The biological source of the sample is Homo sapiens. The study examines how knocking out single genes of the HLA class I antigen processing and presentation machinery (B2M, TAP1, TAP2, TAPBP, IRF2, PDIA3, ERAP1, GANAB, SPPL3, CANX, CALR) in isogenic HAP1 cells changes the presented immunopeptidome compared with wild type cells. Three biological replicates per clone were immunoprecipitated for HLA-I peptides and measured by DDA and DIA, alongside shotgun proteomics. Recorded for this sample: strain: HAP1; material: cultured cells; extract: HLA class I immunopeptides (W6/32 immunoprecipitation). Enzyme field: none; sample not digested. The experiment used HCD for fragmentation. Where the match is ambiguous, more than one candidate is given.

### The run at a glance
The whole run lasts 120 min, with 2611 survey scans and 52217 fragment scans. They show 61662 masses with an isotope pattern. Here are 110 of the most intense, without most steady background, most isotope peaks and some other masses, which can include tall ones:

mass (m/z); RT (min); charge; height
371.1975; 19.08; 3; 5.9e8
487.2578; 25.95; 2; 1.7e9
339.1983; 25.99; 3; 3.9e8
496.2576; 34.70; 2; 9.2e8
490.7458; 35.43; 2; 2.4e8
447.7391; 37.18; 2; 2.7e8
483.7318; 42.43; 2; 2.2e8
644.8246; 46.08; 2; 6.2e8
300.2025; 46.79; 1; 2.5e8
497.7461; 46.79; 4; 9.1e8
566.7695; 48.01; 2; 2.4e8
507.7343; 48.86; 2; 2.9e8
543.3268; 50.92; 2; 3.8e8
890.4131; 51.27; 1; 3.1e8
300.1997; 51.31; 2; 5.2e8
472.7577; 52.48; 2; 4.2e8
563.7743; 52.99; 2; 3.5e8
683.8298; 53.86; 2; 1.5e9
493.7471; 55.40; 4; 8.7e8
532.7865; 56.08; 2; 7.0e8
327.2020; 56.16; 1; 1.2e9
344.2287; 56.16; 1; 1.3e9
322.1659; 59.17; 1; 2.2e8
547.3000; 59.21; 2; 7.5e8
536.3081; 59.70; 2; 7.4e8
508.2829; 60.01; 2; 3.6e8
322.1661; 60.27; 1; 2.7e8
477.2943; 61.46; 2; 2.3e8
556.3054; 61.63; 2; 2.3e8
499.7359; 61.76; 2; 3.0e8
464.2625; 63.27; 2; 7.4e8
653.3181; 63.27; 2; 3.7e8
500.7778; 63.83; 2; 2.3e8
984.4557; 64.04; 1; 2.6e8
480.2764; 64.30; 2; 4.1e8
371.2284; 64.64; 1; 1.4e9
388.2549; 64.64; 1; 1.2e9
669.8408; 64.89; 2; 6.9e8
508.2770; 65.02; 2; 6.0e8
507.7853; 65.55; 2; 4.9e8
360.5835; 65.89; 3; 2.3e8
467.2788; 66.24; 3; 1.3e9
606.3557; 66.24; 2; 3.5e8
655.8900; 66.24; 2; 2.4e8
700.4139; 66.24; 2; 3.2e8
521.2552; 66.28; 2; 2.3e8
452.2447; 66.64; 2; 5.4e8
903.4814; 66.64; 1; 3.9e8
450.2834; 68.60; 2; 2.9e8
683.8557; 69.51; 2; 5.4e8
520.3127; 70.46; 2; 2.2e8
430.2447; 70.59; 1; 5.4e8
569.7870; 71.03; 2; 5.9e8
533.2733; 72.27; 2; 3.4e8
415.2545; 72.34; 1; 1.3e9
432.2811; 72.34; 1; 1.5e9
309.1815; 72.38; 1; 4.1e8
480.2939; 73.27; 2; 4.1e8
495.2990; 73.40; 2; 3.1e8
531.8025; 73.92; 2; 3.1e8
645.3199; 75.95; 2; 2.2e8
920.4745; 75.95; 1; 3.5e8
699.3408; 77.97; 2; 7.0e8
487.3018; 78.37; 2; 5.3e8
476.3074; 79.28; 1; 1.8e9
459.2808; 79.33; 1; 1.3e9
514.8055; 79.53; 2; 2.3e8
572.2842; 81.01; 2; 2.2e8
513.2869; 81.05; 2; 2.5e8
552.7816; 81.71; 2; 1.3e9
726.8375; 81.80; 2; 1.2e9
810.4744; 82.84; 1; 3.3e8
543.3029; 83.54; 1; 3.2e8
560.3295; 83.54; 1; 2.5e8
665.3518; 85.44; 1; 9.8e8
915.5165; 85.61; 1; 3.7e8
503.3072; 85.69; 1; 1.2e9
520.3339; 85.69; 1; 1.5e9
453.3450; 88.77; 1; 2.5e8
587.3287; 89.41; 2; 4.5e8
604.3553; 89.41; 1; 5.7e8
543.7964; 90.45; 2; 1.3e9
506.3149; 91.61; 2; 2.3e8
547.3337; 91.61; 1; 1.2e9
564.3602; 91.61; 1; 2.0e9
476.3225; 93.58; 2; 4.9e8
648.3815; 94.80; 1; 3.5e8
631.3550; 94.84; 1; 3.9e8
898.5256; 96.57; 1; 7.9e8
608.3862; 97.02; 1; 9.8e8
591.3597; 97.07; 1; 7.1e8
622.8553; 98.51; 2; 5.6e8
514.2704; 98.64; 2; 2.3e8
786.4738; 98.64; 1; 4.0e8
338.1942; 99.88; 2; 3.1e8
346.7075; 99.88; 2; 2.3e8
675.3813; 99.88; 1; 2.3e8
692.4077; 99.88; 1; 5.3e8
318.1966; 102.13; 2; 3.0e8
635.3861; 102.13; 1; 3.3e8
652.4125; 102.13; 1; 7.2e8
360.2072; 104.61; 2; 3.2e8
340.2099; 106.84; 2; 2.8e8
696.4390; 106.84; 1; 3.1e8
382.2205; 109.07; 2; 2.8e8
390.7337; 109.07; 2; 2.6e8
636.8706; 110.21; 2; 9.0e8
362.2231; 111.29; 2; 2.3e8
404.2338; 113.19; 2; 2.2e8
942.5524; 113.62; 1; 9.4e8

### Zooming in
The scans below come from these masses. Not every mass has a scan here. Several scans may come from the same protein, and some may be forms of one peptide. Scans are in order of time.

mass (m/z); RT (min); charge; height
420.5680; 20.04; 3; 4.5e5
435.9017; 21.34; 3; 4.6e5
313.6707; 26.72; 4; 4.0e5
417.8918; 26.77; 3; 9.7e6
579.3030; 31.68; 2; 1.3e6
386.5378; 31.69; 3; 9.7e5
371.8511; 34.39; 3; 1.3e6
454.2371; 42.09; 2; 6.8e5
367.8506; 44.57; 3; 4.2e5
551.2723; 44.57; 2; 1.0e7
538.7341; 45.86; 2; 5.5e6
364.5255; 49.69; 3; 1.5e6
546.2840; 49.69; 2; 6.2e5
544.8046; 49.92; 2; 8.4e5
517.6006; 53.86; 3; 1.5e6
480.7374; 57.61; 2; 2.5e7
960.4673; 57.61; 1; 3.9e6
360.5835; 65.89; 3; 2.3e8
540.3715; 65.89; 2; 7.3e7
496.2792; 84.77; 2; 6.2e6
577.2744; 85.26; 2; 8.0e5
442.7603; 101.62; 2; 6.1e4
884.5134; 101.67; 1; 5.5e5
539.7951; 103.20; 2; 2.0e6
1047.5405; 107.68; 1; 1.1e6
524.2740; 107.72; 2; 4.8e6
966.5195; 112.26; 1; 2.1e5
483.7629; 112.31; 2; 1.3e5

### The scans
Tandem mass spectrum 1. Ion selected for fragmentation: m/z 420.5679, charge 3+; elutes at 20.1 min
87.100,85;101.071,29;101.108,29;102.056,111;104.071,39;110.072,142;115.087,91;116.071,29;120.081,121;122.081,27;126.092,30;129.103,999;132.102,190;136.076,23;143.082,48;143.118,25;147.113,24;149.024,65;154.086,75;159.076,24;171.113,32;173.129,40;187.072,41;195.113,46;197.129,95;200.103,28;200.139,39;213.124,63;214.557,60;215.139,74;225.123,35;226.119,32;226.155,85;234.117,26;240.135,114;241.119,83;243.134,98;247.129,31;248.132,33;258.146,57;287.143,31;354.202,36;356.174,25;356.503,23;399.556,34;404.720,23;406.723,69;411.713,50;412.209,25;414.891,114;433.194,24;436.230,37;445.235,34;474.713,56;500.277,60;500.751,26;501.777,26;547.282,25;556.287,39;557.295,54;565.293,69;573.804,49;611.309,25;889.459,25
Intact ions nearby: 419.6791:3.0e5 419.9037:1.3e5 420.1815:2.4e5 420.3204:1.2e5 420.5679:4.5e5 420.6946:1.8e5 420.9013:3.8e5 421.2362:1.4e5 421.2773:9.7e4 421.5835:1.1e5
Annotation: y1 +L at 132.102; y7 at 889.459; y7++ at 445.235; y8++ +L at 501.777; b2 +KE at 258.146; b4 +LE at 500.277; b7++ +KEN at 436.230; y2-H2O at 243.134; y9-H2O++ at 557.295; b2-H2O at 240.135; b2-NH3 at 241.119; b3-NH3 at 354.202; b9-NH3++ at 556.287; a1 at 101.108; precursor-NH3+++ at 414.891; imm E at 102.056
Candidates, best first:
- KELEKENKEL, 99%
From: Girdin (CCDC88A, Q3V6T2)

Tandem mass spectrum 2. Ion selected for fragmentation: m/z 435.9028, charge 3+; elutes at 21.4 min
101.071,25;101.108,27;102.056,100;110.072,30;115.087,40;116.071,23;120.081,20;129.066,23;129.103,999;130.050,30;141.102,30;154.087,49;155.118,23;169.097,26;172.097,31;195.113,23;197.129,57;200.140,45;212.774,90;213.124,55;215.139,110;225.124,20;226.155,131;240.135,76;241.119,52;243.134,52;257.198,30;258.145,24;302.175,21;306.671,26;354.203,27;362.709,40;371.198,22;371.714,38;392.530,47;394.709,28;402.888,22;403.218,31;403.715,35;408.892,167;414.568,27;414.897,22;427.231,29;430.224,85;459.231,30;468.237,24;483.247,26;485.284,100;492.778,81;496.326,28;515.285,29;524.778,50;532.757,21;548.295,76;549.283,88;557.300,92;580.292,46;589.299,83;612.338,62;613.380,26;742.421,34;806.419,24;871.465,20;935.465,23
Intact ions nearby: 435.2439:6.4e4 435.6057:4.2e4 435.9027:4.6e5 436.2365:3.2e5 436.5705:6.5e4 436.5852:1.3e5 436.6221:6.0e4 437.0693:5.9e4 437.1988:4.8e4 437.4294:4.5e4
Annotation: y4 at 549.283; y6 +EK at 806.419; y6++ at 403.715; y7 +E at 935.465; y7++ at 468.237; y8++ +L at 524.778; y9++ +E at 589.299; b2 +KE at 258.145; y2-CH4SO at 215.139; y4-CH4SO at 485.284; y5-CH4SO at 613.380; y6-CH4SO at 742.421; y6-CH4SO++ at 371.714; y6-H2O++ at 394.709; y7-CH4SO at 871.465; y7-H2O++ at 459.231; y8-CH4SO++ at 492.778; y9-CH4SO++ at 557.300; y9-H2O++ at 580.292; b2-H2O at 240.135; b2-NH3 at 241.119; b3-NH3 at 354.203; b4-NH3 at 483.247; b7-H2O++ at 427.231; a1 at 101.108; precursor-CH4SO+++ at 414.568; precursor-NH3+++ at 430.224; imm E at 102.056
Candidates, best first:
- KELEEKNRM(+15.99)L, 99%
From: General transcription factor IIH subunit 1 (GTF2H1, P32780)

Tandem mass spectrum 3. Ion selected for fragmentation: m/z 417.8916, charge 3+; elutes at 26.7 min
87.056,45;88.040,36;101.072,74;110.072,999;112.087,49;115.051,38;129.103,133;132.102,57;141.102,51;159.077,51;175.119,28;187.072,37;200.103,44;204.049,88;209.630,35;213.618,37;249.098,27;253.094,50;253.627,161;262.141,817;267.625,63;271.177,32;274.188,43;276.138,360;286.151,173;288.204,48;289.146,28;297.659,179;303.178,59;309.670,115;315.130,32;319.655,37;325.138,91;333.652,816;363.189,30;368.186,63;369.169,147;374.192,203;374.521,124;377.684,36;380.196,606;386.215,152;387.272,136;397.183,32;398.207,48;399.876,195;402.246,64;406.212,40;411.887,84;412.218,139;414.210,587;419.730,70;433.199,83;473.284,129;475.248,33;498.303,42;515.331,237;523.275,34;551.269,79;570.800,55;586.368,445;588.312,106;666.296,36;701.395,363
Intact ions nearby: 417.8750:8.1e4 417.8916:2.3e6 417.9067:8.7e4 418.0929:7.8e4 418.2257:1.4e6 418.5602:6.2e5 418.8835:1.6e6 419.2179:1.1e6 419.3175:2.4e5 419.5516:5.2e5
Annotation: y1 +L at 132.102; y2 +R at 288.204; y3 +V at 387.272; y4 +Q at 515.331; y5 +A at 586.368; y6 +D at 701.395; y7++ +H at 419.730; b2 +RE at 286.151; b3 +Q at 414.210; b4 +H at 551.269; b4++ at 276.138; b5 +D at 666.296; b5++ at 333.652; b6++ +A at 369.169; b7++ +Q at 433.199; y2-NH3 at 271.177; y4-NH3 at 498.303; y8-NH3++ at 475.248; b3-NH3 at 397.183; b4-NH3++ at 267.625; b5-NH3++ at 325.138; a3 at 386.215; a4 at 523.275; precursor-H2O+++ at 411.887; precursor-NH3+++ at 412.218; internal DA-CO at 159.077; internal DA at 187.072; internal AQ at 200.103; internal HD at 253.094; internal DAQ at 315.130; imm D at 88.040; imm Q at 101.072; imm H at 110.072; imm R-NH3 at 112.087
Candidates, best first:
- REQHDAQVRL, 99%
From: Lamin-B1 (LMNB1, P20700)

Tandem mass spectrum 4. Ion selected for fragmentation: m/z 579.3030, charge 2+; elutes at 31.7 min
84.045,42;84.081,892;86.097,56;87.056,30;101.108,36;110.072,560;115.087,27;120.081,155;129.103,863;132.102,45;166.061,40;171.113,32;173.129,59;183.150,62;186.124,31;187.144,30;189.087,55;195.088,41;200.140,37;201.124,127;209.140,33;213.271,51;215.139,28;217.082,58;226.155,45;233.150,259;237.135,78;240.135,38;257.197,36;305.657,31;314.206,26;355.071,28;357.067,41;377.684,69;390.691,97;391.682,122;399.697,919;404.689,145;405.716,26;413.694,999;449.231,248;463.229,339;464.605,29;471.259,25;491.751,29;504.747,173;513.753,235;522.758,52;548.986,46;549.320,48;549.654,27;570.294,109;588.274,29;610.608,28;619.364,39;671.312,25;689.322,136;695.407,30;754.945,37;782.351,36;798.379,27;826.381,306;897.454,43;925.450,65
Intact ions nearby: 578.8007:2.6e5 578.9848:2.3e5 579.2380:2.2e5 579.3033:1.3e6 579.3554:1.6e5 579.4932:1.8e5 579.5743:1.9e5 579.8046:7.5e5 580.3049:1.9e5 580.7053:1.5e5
Annotation: y1 +L at 132.102; y2 +T at 233.150; y8++ at 471.259; b2 +SE at 217.082; b5 +SRQ at 588.274; b6 +T at 689.322; b7 +H at 826.381; b7++ at 413.694; b8 +V at 925.450; b8++ at 463.229; b9++ +T at 513.753; y2-H2O at 215.139; y3-H2O at 314.206; b6-H2O at 671.312; b7-H2O++ at 404.689; b9-H2O++ at 504.747; a2 at 189.087; a8 at 897.454; precursor-H2O++ at 570.294; internal VT-CO at 173.129; internal VT at 201.124; internal HV-CO at 209.140; internal HV at 237.135; imm E-H2O at 84.045; imm L/I at 86.097; imm H at 110.072
Candidates, best first:
- SESRQTHVTL, 99%
From: Kelch-like protein 17 (KLHL17, Q6TDP4)

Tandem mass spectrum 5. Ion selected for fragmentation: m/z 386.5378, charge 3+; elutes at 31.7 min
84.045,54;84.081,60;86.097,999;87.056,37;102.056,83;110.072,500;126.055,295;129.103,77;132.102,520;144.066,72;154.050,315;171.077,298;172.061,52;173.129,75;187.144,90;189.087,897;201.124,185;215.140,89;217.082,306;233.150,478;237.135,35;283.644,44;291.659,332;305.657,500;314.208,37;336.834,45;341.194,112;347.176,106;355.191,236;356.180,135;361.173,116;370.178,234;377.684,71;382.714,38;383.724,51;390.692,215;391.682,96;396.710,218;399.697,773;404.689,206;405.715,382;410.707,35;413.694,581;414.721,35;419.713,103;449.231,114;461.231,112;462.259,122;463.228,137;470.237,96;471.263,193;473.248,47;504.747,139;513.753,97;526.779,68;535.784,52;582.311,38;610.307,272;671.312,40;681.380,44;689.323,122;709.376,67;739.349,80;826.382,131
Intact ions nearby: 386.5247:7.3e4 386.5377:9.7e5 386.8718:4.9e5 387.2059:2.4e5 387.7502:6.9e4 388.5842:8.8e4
Same neutral mass as scan 4, in a different charge state and at about the same time. Recurring here: that scan's b6, b7, b7++, b8++, b9++, y1, y2 and y8++.
Annotation: y1 +L at 132.102; y2 +T at 233.150; y8++ at 471.263; y9++ +E at 535.784; b2 +SE at 217.082; b6 at 689.323; b7 +H at 826.382; b7++ at 413.694; b8++ +V at 463.228; b9++ +T at 513.753; y2-H2O at 215.140; y3-H2O at 314.208; y8-H2O++ at 462.259; y9-H2O++ at 526.779; b6-H2O at 671.312; b7-H2O++ at 404.689; b9-H2O++ at 504.747; a2 at 189.087; internal VT-CO at 173.129; internal VT at 201.124; internal HV at 237.135; internal SRQT at 473.248; imm E-H2O at 84.045; imm L/I at 86.097; imm E at 102.056; imm H at 110.072
Candidates, best first:
- SESRQTHVTL, 99%
From: Kelch-like protein 17 (KLHL17, Q6TDP4)

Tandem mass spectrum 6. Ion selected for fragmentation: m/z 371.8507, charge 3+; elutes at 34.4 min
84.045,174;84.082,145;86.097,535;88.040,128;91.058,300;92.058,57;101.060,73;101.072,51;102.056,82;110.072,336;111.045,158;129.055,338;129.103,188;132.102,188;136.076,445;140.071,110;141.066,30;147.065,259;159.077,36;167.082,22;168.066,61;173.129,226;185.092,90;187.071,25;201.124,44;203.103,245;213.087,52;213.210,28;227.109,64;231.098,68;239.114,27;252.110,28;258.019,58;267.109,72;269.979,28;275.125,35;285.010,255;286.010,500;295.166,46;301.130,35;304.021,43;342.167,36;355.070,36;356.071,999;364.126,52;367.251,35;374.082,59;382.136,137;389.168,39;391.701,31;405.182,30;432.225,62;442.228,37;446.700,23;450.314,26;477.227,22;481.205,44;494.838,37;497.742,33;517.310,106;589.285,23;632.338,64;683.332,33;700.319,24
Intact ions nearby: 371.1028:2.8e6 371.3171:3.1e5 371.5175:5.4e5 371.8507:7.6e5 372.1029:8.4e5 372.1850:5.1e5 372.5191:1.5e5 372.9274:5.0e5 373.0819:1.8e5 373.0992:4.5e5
Annotation: y1 +L at 132.102; y2 +Y at 295.166; y3 +H at 432.225; y5 +NH at 683.332; y5++ at 342.167; y6++ +V at 391.701; y7++ +T at 442.228; b2 +TE at 231.098; y8-H2O++ at 497.742; b2-H2O at 213.087; a2 at 203.103; internal NHH at 389.168; imm E-H2O at 84.045; imm L/I at 86.097; imm E at 102.056; imm H at 110.072; imm Y at 136.076
Candidates, best first:
- TETVNHHYL, 99%
From: General transcription factor 3C polypeptide 2 (GTF3C2, Q8WUA4)

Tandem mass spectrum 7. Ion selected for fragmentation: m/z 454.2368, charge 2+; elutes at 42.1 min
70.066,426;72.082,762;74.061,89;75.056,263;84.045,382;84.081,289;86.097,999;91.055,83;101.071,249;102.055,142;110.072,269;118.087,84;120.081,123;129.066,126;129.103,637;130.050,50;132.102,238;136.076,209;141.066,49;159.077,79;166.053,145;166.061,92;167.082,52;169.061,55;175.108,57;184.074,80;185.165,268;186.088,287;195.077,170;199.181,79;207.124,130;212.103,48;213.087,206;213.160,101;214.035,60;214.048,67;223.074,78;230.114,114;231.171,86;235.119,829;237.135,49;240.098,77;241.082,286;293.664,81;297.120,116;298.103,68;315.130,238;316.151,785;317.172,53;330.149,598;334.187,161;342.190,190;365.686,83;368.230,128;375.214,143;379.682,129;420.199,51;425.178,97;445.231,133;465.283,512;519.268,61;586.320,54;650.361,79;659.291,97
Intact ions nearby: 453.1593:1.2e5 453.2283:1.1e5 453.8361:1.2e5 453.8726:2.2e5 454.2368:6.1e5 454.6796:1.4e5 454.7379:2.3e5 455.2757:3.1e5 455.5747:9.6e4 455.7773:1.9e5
Annotation: y1 +L at 132.102; y2 +V at 231.171; y3 +H at 368.230; y4 +P at 465.283; y6 +GQ at 650.361; b3 +QEG at 315.130; y2-H2O at 213.160; y6-NH3++ at 317.172; b2-H2O at 240.098; b2-NH3 at 241.082; b3-H2O at 297.120; b3-NH3 at 298.103; b4-H2O at 425.178; b6-H2O at 659.291; b6-H2O++ at 330.149; b7-H2O++ at 379.682; a1 at 101.071; a2 at 230.114; precursor-H2O++ at 445.231; internal GQ at 186.088; internal PH-CO at 207.124; internal PH at 235.119; internal HV at 237.135; internal PHV at 334.187; internal GQPH at 420.199; imm P at 70.066; imm V at 72.082; imm E-H2O at 84.045; imm L/I at 86.097; imm E at 102.055; imm H at 110.072
Candidates, best first:
- QEGQPHVL, 99%
From: Repressor of RNA polymerase III transcription MAF1 homolog (MAF1, Q9H063)

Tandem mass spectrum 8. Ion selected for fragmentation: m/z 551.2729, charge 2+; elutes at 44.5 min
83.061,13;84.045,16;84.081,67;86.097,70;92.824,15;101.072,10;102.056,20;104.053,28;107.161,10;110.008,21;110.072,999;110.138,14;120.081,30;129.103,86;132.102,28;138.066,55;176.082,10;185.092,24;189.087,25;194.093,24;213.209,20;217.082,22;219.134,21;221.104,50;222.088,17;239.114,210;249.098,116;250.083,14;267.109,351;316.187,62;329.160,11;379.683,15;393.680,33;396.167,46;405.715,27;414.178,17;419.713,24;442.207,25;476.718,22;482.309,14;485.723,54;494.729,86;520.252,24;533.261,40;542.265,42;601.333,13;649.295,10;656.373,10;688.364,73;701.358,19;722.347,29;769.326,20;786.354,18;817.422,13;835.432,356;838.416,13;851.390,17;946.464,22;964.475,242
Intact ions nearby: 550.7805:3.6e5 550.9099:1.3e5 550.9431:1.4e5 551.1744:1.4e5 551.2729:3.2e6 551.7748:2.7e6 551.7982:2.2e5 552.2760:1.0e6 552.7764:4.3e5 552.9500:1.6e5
Annotation: y1 +L at 132.102; y2 +S at 219.134; y3 +P at 316.187; y5 +RE at 601.333; y6 +S at 688.364; y7 +F at 835.432; y8 +E at 964.475; b2 +HE at 267.109; b3 +F at 414.178; b5++ +SR at 329.160; b6 +E at 786.354; b6++ at 393.680; b7++ +P at 442.207; b8++ +S at 485.723; y7-H2O at 817.422; y8-H2O at 946.464; b2-H2O at 249.098; b3-H2O at 396.167; b6-NH3 at 769.326; b8-H2O++ at 476.718; a2 at 239.114; precursor-H2O++ at 542.265; internal PS at 185.092; internal EFSR at 520.252; imm E-H2O at 84.045; imm L/I at 86.097; imm E at 102.056; imm H at 110.072; imm F at 120.081
Candidates, best first:
- HEFSREPSL, 99%
From: Repressor of RNA polymerase III transcription MAF1 homolog (MAF1, Q9H063)

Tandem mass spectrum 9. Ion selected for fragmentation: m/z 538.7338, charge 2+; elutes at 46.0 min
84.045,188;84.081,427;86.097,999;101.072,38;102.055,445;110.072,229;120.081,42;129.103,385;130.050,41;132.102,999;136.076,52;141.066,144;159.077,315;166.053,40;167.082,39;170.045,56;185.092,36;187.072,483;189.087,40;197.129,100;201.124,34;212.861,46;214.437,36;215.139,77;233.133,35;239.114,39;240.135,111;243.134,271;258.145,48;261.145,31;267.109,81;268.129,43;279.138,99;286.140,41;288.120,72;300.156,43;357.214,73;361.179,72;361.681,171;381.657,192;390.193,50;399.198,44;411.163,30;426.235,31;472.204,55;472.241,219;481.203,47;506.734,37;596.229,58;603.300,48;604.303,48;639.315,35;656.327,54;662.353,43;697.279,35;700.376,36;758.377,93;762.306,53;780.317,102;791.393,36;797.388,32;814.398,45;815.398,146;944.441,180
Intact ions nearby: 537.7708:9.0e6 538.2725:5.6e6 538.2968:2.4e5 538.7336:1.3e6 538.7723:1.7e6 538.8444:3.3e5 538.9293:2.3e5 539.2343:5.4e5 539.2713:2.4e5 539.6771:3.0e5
Annotation: y1 +L at 132.102; y2 +M(+15.99) at 279.138; b2 +HE at 267.109; b4 +DV at 481.203; b5 +D at 596.229; b6 +T at 697.279; y2-CH4SO at 215.139; b7-H2O at 780.317; a2 at 239.114; precursor-CH4SO++ at 506.734; imm E-H2O at 84.045; imm L/I at 86.097; imm E at 102.055; imm H at 110.072
Candidates, best first:
- HEDVDTTM(+15.99)L, 99%
From: Sestrin-3 (SESN3, P58005)
Looks chimeric with: KEVDPSTGEL (2+), giving b2 at 258.145; y2 at 261.145; b3 at 357.214; b4 at 472.241; y6 at 603.300; b6 at 656.327; b8 at 814.398

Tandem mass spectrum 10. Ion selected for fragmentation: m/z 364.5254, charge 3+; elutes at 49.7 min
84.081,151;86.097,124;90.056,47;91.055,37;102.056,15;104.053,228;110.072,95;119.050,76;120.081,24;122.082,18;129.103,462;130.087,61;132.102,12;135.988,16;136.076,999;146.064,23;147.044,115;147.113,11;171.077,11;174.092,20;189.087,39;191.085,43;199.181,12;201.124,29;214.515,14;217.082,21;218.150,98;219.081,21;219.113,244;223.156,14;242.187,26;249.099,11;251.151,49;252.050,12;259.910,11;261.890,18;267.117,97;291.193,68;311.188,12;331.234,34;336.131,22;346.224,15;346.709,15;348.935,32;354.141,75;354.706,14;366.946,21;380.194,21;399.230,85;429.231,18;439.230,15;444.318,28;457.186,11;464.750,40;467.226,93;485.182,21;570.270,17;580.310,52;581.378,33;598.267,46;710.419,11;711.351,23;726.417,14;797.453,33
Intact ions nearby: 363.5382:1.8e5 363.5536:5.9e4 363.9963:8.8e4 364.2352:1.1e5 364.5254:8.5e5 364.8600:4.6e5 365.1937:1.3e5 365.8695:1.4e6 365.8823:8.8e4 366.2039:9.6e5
Annotation: y1 +A at 90.056; y2 +K at 218.150; y3 +L at 331.234; y4 +L at 444.318; y5 +H at 581.378; y5++ at 291.193; y6 +E at 710.419; y7 +S at 797.453; y7++ at 399.230; y8++ +M at 464.750; y2-NH3 at 201.124; y6-H2O++ at 346.709; a2 at 267.117; internal SE-CO at 189.087; internal MS-CO at 191.085; internal SE at 217.082; internal MS at 219.081; internal HL-CO at 223.156; internal LK at 242.187; internal HL at 251.151; internal SEH-H2O at 336.131; internal SEH at 354.141; internal EHL at 380.194; internal SEHL at 467.226; internal MSEH at 485.182; imm K-NH3 at 84.081; imm L/I at 86.097; imm E at 102.056; imm M at 104.053; imm H at 110.072; imm Y at 136.076
Candidates, best first:
- YMSEHLLKA, 99%
From: Serine/threonine-protein kinase PLK1 (PLK1, P53350)

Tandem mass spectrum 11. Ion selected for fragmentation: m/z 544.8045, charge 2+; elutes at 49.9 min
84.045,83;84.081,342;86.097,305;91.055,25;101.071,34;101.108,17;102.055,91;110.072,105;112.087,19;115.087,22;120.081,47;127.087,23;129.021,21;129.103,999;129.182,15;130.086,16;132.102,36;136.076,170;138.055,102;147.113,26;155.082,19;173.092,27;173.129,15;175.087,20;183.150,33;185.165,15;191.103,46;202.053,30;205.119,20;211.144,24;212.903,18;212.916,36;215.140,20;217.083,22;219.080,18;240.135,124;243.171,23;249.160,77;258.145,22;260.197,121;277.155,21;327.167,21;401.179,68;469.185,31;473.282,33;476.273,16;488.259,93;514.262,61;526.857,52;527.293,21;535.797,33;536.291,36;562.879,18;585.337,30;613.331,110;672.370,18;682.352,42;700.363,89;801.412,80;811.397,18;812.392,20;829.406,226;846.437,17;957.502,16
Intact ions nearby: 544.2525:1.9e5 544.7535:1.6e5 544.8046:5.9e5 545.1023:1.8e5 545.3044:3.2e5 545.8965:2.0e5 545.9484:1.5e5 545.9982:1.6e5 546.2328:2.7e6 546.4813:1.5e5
Annotation: y1 +L at 132.102; y2 +K at 260.197; y4 +SE at 476.273; b3 +RED at 401.179; b4 +L at 514.262; b5 +V at 613.331; b6 +S at 700.363; b7 +E at 829.406; b8 +K at 957.502; y2-NH3 at 243.171; b6-H2O at 682.352; b7-H2O at 811.397; a5 at 585.337; a6 at 672.370; a7 at 801.412; precursor-H2O++ at 535.797; precursor-NH3++ at 536.291; imm E-H2O at 84.045; imm K-NH3 at 84.081; imm L/I at 86.097; imm K at 101.108; imm E at 102.055; imm R-NH3 at 112.087
Candidates, best first:
- REDLVSEKL, 99%
From: Girdin (CCDC88A, Q3V6T2)

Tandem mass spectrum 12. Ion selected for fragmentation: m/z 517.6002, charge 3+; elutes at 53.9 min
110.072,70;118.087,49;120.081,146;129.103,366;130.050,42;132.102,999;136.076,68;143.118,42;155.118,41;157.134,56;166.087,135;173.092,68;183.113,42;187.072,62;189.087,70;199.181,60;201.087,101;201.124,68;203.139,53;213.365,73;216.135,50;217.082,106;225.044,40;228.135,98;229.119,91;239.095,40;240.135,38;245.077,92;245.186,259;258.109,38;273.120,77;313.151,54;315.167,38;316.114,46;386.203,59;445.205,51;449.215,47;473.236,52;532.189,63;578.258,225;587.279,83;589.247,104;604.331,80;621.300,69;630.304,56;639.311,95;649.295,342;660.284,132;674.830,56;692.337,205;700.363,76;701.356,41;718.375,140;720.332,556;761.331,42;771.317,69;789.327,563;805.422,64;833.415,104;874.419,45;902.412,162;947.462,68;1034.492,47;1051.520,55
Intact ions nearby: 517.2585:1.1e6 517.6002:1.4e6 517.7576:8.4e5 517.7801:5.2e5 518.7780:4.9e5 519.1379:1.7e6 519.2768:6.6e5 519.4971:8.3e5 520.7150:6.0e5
Annotation: y1 +L at 132.102; y2 +A at 203.139; y6 at 604.331; y7 +N at 718.375; b3 +REY at 449.215; b4 +E at 578.258; b5 +A at 649.295; b6 +A at 720.332; b7 +L at 833.415; b8 +N at 947.462; b9 +S at 1034.492; b11++ +KD at 639.311; b12++ +A at 674.830; y7-H2O at 700.363; b11-H2O++ at 630.304; a5 at 621.300; a6 at 692.337; a7 at 805.422; internal EA-CO at 173.092; internal DA at 187.072; internal EA at 201.087; internal SK at 216.135; internal LN at 228.135; internal DAA at 258.109; internal LNS at 315.167; internal ALNS at 386.203; internal NSKD at 445.205; imm Y at 136.076
Candidates, best first:
- REYEAALNSKDAAL, 99%
From: Lamin-B1 (LMNB1, P20700)

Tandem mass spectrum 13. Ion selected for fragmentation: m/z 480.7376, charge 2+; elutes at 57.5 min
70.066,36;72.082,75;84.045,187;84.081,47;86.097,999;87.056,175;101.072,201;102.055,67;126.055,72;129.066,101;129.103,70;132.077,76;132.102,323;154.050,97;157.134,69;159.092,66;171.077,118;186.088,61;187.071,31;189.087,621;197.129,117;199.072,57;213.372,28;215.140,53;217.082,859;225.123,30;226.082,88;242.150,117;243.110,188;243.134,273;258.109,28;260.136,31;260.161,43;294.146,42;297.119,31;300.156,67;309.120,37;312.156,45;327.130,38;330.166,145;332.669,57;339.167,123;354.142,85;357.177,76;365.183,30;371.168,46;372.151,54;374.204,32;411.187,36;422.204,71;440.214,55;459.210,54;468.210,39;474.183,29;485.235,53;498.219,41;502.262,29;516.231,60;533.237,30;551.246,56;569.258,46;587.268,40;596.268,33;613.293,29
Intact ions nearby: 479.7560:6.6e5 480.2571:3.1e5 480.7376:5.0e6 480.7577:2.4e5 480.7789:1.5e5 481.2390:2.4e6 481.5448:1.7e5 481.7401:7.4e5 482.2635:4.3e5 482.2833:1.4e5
Annotation: y1 +L at 132.102; y2 +Q at 260.161; y3 +N at 374.204; y5 +GA at 502.262; b2 +SE at 217.082; b3 +I at 330.166; b4 +E at 459.210; b5 +G at 516.231; b6 +A at 587.268; y2-H2O at 242.150; y2-NH3 at 243.134; y3-NH3 at 357.177; y5-NH3 at 485.235; y6-H2O at 613.293; b2-H2O at 199.072; b3-H2O at 312.156; b5-H2O at 498.219; b6-H2O at 569.258; a2 at 189.087; internal GA at 129.066; internal AN at 186.088; internal EG at 187.071; internal NQ at 243.110; internal EGA at 258.109; internal IEG at 300.156; internal GANQ at 371.168; internal EGAN at 372.151; imm E-H2O at 84.045; imm L/I at 86.097; imm N at 87.056; imm Q at 101.072; imm E at 102.055
Candidates, best first:
- SEIEGANQL, 99%
From: Magnesium-dependent phosphatase 1 (MDP1, Q86V88)

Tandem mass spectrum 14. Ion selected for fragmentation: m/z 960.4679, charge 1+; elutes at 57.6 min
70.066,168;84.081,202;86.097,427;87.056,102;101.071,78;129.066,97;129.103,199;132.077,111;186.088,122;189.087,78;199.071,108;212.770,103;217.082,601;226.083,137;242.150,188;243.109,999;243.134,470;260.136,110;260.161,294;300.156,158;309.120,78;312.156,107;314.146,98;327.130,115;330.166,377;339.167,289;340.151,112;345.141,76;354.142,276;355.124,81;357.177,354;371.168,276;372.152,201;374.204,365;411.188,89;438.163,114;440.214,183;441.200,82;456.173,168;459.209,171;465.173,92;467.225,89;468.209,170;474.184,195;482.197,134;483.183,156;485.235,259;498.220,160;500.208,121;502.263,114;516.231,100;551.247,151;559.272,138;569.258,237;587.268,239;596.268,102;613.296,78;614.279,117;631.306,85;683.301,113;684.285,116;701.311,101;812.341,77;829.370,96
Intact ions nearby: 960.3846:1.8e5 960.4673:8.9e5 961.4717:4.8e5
The same neutral mass as scan 13, in a different charge state and at about the same time. The peaks in common include scan 13's b2, b3, b4, b5, b6, y2, y3 and y5.
Annotation: y2 +QL at 260.161; y3 +N at 374.204; y5 +GA at 502.263; y6 +E at 631.306; b2 +SE at 217.082; b3 +I at 330.166; b4 +E at 459.209; b5 +G at 516.231; b6 +A at 587.268; b7 +N at 701.311; b8 +Q at 829.370; y2-H2O at 242.150; y5-NH3 at 485.235; y6-H2O at 613.296; y6-NH3 at 614.279; b4-H2O at 441.200; b5-H2O at 498.220; b6-H2O at 569.258; b7-H2O at 683.301; b7-NH3 at 684.285; b8-NH3 at 812.341; a2 at 189.087; a6 at 559.272; internal GAN at 243.109; internal IEG at 300.156; internal ANQ at 314.146; internal GANQ at 371.168; internal EGAN at 372.152; imm L/I at 86.097; imm N at 87.056; imm Q at 101.071
Candidates, best first:
- SEIEGANQL, 99%
From: Magnesium-dependent phosphatase 1 (MDP1, Q86V88)

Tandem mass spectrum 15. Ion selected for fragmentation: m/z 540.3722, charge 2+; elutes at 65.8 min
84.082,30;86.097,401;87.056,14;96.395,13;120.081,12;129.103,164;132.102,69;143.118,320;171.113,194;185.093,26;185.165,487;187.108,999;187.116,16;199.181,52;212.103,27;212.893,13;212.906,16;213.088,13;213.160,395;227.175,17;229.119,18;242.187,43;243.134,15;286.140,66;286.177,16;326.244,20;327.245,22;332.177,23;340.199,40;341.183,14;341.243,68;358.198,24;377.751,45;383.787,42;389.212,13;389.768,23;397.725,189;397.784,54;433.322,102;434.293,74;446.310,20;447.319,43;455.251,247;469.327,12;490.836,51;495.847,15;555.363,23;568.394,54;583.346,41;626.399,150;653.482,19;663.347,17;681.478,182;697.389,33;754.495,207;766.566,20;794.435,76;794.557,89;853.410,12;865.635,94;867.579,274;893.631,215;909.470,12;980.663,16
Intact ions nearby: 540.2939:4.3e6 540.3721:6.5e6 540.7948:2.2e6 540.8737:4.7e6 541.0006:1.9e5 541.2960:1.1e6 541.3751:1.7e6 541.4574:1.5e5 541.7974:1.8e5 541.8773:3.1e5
Annotation: y2 +PA at 187.108; y3 +V at 286.177; y5 +RL at 555.363; y6 +A at 626.399; y7 +K at 754.495; y7++ at 377.751; y8 +L at 867.579; y8++ at 434.293; y9 +L at 980.663; y9++ at 490.836; b2 +VL at 213.160; b3 +L at 326.244; b6 +KAR at 681.478; b6++ at 341.243; b7 +L at 794.557; b7++ at 397.784; b8 +V at 893.631; b8++ at 447.319; b9++ +P at 495.847; a2 at 185.165; a6 at 653.482; a7 at 766.566; a8 at 865.635; internal LL-CO at 199.181; internal LL at 227.175; internal LK at 242.187; internal LKAR at 469.327; imm K-NH3 at 84.082; imm L/I at 86.097
Candidates, best first:
- VLLKARLVPA, 99%
From: Protein FAM171B (FAM171B, Q6P995)
Looks chimeric with: GLDPNKPPEL (2+), giving y1 at 132.102; b2 at 171.113; b3 at 286.140; y3 at 358.198; y4 at 455.251; y5 at 583.346; y6 at 697.389; y8 at 909.470

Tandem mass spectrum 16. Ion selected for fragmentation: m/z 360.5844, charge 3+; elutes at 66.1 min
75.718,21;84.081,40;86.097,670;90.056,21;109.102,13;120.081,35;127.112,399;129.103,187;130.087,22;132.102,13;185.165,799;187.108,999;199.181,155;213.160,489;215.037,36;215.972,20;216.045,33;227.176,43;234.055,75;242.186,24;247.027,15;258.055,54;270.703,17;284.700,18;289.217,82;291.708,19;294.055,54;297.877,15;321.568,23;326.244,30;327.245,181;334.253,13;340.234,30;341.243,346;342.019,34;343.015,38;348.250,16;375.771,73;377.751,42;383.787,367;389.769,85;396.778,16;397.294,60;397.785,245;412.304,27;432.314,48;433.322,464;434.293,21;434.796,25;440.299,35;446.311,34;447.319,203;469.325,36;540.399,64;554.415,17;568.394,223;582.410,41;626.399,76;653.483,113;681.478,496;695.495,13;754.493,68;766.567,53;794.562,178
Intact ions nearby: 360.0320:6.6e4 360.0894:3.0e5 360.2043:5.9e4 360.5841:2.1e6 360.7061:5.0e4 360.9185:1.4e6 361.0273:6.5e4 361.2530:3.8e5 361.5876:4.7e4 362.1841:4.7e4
The same neutral mass as scan 15, in a different charge state and at about the same time. Recurring here: that scan's b7, b7++, b8++, y2, y6, y7, y7++ and y8++.
Annotation: y1 +A at 90.056; y2 +P at 187.108; y6 at 626.399; y7 +K at 754.493; y7++ at 377.751; y8++ +L at 434.293; b2 +VL at 213.160; b3 +L at 326.244; b6 +KAR at 681.478; b6++ at 341.243; b7 +L at 794.562; b7++ at 397.785; b8++ +V at 447.319; a2 at 185.165; a6 at 653.483; a7 at 766.567; internal LL-CO at 199.181; internal LL at 227.176; internal LK at 242.186; internal ARLV at 440.299; internal LKAR at 469.325; imm K-NH3 at 84.081; imm L/I at 86.097
Candidates, best first:
- VLLKARLVPA, 99%
From: Protein FAM171B (FAM171B, Q6P995)

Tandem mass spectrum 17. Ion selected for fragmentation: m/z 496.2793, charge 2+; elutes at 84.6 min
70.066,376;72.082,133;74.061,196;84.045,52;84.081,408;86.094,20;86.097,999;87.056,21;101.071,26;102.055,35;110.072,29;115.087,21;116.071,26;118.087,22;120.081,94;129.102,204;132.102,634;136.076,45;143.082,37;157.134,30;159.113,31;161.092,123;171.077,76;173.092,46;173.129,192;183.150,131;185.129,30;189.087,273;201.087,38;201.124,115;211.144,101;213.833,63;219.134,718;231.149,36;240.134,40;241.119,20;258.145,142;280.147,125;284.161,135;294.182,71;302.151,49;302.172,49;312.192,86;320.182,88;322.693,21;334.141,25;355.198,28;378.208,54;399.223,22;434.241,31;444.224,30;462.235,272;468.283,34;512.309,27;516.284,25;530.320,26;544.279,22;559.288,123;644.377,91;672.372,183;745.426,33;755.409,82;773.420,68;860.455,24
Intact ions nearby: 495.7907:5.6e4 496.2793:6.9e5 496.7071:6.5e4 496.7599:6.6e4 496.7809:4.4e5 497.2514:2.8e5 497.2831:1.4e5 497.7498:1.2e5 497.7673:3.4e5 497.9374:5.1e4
Annotation: y1 +L at 132.102; y2 +S at 219.134; y3 +T at 320.182; y5 +PI at 530.320; b2 +KE at 258.145; b4 +GF at 462.235; b5 +P at 559.288; b5++ at 280.147; b6 +I at 672.372; b7 +T at 773.420; b8 +S at 860.455; y2-H2O at 201.124; y3-H2O at 302.172; y5-H2O at 512.309; b2-H2O at 240.134; b2-NH3 at 241.119; b4-H2O at 444.224; b7-H2O at 755.409; b7-H2O++ at 378.208; a4 at 434.241; a6 at 644.377; a7 at 745.426; internal TS-CO at 161.092; internal TS-H2O at 171.077; internal PI-CO at 183.150; internal TS at 189.087; internal PI at 211.144; internal PIT-H2O at 294.182; internal GFP at 302.151; internal PIT at 312.192; internal EGF at 334.141; internal PITS at 399.223; imm P at 70.066; imm T at 74.061; imm E-H2O at 84.045; imm K-NH3 at 84.081; imm L/I at 86.097; imm E at 102.055; imm F at 120.081
Candidates, best first:
- KEGFPITSL, 99%
From: Cyclin-dependent kinase 11A (CDK11A, Q9UQ88) (or a close relative)

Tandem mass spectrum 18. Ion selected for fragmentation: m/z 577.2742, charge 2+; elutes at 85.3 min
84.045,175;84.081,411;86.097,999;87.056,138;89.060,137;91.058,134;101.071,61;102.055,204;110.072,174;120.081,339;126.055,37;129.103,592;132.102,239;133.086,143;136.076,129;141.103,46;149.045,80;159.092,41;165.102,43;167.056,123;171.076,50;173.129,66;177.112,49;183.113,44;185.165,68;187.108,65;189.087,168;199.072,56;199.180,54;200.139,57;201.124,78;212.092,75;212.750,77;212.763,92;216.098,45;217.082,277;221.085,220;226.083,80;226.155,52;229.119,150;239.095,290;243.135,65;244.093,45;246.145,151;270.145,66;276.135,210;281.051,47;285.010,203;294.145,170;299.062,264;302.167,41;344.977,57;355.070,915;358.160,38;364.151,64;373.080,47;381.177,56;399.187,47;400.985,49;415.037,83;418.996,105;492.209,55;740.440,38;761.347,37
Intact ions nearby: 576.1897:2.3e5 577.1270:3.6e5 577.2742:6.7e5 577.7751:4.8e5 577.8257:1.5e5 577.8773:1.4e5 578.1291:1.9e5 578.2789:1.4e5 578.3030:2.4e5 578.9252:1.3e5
Annotation: y1 +L at 132.102; y2 +N at 246.145; b2 +SE at 217.082; b3 +F at 364.151; b4 +Q at 492.209; y2-NH3 at 229.119; y3-NH3 at 358.160; b2-H2O at 199.072; b7-H2O at 761.347; a2 at 189.087; imm E-H2O at 84.045; imm L/I at 86.097; imm N at 87.056; imm Q at 101.071; imm E at 102.055; imm F at 120.081
Candidates, best first:
- SEFQSSIENL, 99%
From: Guanine nucleotide exchange factor VAV2 (VAV2, P52735)

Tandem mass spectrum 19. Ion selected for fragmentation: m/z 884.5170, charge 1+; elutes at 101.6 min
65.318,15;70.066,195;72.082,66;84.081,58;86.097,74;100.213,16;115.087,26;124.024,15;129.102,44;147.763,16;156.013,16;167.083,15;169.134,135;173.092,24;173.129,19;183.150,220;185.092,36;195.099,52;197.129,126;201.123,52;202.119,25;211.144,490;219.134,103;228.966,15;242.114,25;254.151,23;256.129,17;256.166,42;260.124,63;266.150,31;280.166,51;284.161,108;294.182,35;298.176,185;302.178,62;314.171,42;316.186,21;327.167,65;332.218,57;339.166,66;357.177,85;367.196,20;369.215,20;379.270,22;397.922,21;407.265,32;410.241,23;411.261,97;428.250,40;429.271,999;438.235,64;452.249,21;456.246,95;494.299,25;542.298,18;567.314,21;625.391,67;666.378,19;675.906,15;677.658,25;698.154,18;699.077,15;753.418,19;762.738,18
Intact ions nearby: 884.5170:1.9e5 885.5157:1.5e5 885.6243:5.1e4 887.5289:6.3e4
Annotation: y2 +SL at 219.134; y3 +L at 332.218; y4 +P at 429.271; y6 +PV at 625.391; b2 +TA at 173.092; b3 +S at 260.124; b4 +P at 357.177; b5 +V at 456.246; b7 +PL at 666.378; b8 +S at 753.418; y2-H2O at 201.123; y4-H2O at 411.261; b4-H2O at 339.166; b5-H2O at 438.235; a5 at 428.250; internal SP-H2O at 167.083; internal PV-CO at 169.134; internal PL-CO at 183.150; internal SP at 185.092; internal PV at 197.129; internal PL at 211.144; internal ASP at 256.129; internal SPV-H2O at 266.150; internal PLS-H2O at 280.166; internal SPV at 284.161; internal PVP at 294.182; internal PLS at 298.176; internal PVPL at 407.265; internal PVPLS at 494.299; imm P at 70.066; imm V at 72.082; imm L/I at 86.097
Candidates, best first:
- TASPVPLSL, 99%
From: Metal transporter CNNM2 (CNNM2, Q9H8M5)

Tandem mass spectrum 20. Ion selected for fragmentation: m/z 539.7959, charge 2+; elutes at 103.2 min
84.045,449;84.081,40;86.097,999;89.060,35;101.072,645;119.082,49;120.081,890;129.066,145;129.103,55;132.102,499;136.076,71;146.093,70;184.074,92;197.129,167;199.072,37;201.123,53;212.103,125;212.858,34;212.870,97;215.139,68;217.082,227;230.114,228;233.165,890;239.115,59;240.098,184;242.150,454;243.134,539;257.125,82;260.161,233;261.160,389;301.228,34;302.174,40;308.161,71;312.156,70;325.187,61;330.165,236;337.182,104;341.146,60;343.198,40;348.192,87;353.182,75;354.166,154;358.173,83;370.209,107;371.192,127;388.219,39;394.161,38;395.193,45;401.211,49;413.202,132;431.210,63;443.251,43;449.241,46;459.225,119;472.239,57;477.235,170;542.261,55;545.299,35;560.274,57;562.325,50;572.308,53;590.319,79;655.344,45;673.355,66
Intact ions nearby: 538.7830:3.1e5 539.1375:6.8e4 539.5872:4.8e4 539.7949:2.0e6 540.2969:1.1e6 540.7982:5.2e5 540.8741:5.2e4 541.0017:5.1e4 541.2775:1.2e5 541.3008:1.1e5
Annotation: y1 +L at 132.102; y2 +Q at 260.161; y3 +Q at 388.219; b2 +FL at 261.160; b3 +S at 348.192; b4 +E at 477.235; b5 +L at 590.319; y2-H2O at 242.150; y2-NH3 at 243.134; y3-H2O at 370.209; y3-NH3 at 371.192; y4-NH3 at 472.239; b4-H2O at 459.225; b5-H2O at 572.308; b6-H2O at 673.355; a2 at 233.165; a4 at 449.241; a5 at 562.325; internal LT-H2O at 197.129; internal SE-H2O at 199.072; internal LS at 201.123; internal TQ-H2O at 212.103; internal LT at 215.139; internal SE at 217.082; internal TQ at 230.114; internal QQ at 257.125; internal LSE-H2O at 312.156; internal LTQ-H2O at 325.187; internal LSE at 330.165; internal LTQ at 343.198; internal TQQ at 358.173; internal LSEL at 443.251; imm E-H2O at 84.045; imm L/I at 86.097; imm Q at 101.072; imm F at 120.081
Candidates, best first:
- FLSELTQQL, 99%
From: Macrophage migration inhibitory factor (MIF, P14174)

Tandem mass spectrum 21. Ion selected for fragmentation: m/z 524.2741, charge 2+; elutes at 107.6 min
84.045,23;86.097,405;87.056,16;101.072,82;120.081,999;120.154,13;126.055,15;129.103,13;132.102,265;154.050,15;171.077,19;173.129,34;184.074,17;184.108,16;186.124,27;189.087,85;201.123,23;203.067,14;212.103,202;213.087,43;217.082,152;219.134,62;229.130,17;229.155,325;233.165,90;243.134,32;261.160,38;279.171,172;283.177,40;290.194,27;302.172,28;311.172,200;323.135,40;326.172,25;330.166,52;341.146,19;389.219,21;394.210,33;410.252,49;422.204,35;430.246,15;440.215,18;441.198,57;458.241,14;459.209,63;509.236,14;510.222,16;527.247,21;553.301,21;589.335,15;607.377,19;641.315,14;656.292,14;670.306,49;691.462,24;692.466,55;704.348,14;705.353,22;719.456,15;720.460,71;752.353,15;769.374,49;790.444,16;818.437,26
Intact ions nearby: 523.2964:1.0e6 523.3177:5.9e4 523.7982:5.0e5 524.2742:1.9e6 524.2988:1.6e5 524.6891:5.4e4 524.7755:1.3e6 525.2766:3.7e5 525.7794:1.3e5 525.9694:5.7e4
Annotation: y1 +L at 132.102; y2 +F at 279.171; y5 +PNV at 589.335; b2 +SE at 217.082; b3 +I at 330.166; b4 +E at 459.209; b6 +PN at 670.306; b7 +V at 769.374; y2-H2O at 261.160; b4-H2O at 441.198; b7-NH3 at 752.353; a2 at 189.087; a3 at 302.172; internal PN-CO at 184.108; internal PN at 212.103; internal EI at 243.134; internal PNV at 311.172; internal EPN-H2O at 323.135; internal EPN at 341.146; internal EPNV at 440.215; internal PNVF at 458.241; imm E-H2O at 84.045; imm L/I at 86.097; imm N at 87.056; imm F at 120.081
Candidates, best first:
- SEIEPNVFL, 99%
From: Golgi-specific brefeldin A-resistance guanine nucleotide exchange factor 1 (GBF1, Q92538)

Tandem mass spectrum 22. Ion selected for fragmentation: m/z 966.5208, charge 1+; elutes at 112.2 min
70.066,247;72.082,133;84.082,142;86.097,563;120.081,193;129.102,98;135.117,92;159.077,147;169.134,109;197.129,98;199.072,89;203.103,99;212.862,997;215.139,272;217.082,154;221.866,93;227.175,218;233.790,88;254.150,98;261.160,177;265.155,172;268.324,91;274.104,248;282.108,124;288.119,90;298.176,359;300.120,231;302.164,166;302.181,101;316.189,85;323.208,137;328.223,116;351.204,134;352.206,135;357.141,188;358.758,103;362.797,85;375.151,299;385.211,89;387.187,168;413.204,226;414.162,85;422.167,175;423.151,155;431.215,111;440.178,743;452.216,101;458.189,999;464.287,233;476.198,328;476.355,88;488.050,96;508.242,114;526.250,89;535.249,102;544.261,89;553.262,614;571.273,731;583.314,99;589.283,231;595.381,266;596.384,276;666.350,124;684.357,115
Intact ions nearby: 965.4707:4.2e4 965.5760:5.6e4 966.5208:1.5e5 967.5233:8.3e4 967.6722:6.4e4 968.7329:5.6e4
Annotation: y2 +FV at 265.155; b2 +SA at 159.077; b3 +D at 274.104; b4 +T at 375.151; b5 +T at 476.198; b6 +I at 589.283; b4-H2O at 357.141; b5-H2O at 458.189; b6-H2O at 571.273; b7-H2O at 684.357; internal ADT at 288.119; internal TTI-H2O at 298.176; internal TTI at 316.189; internal TIL at 328.223; internal DTTI at 431.215; imm V at 72.082; imm L/I at 86.097; imm F at 120.081
Candidates, best first:
- SADTTILFV, 99%
From: Translocon-associated protein subunit alpha (SSR1, P43307)

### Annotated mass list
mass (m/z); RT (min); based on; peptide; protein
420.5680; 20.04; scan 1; KELEKENKEL; CCDC88A
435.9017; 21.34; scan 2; KELEEKNRM(+15.99)L; GTF2H1
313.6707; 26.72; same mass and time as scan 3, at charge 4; REQHDAQVRL; LMNB1
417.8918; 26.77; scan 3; REQHDAQVRL; LMNB1
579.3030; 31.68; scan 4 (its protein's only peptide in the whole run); SESRQTHVTL; KLHL17 (rests on one peptide)
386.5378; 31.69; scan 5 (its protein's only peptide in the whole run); SESRQTHVTL; KLHL17 (rests on one peptide)
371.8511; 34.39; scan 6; TETVNHHYL; GTF3C2
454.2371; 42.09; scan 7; QEGQPHVL; MAF1
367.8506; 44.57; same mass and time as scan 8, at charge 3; HEFSREPSL; MAF1
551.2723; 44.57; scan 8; HEFSREPSL; MAF1
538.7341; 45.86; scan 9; HEDVDTTM(+15.99)L; SESN3
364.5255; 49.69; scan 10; YMSEHLLKA; PLK1
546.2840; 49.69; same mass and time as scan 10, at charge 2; YMSEHLLKA; PLK1
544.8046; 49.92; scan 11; REDLVSEKL; CCDC88A
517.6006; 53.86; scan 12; REYEAALNSKDAAL; LMNB1
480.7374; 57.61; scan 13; SEIEGANQL; MDP1
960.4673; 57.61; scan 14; SEIEGANQL; MDP1
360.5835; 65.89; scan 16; VLLKARLVPA; FAM171B
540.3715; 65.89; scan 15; VLLKARLVPA; FAM171B
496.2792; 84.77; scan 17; KEGFPITSL; CDK11A (or a close relative)
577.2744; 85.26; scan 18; SEFQSSIENL; VAV2
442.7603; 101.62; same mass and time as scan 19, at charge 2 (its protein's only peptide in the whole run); TASPVPLSL; CNNM2 (rests on one peptide)
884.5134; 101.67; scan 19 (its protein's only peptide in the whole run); TASPVPLSL; CNNM2 (rests on one peptide)
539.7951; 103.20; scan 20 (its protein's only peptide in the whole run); FLSELTQQL; MIF (rests on one peptide)
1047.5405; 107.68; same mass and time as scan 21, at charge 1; SEIEPNVFL; GBF1
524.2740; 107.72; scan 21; SEIEPNVFL; GBF1
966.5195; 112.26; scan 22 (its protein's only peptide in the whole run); SADTTILFV; SSR1 (rests on one peptide)
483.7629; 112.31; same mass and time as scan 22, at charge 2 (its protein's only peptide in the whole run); SADTTILFV; SSR1 (rests on one peptide)

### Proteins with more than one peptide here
- Scans 1 and 11: 2 peptides of Girdin (CCDC88A, Q3V6T2). These scans cover residues 884-893 and 908-916 of its 1871 residues.
- Scans 3 and 12: 2 peptides of Lamin-B1 (LMNB1, P20700). These scans cover residues 136-149 and 250-259 of its 586 residues.
- Scans 7 and 8: 2 peptides of Repressor of RNA polymerase III transcription MAF1 homolog (MAF1, Q9H063). These scans cover residues 49-56 and 116-124 of its 256 residues.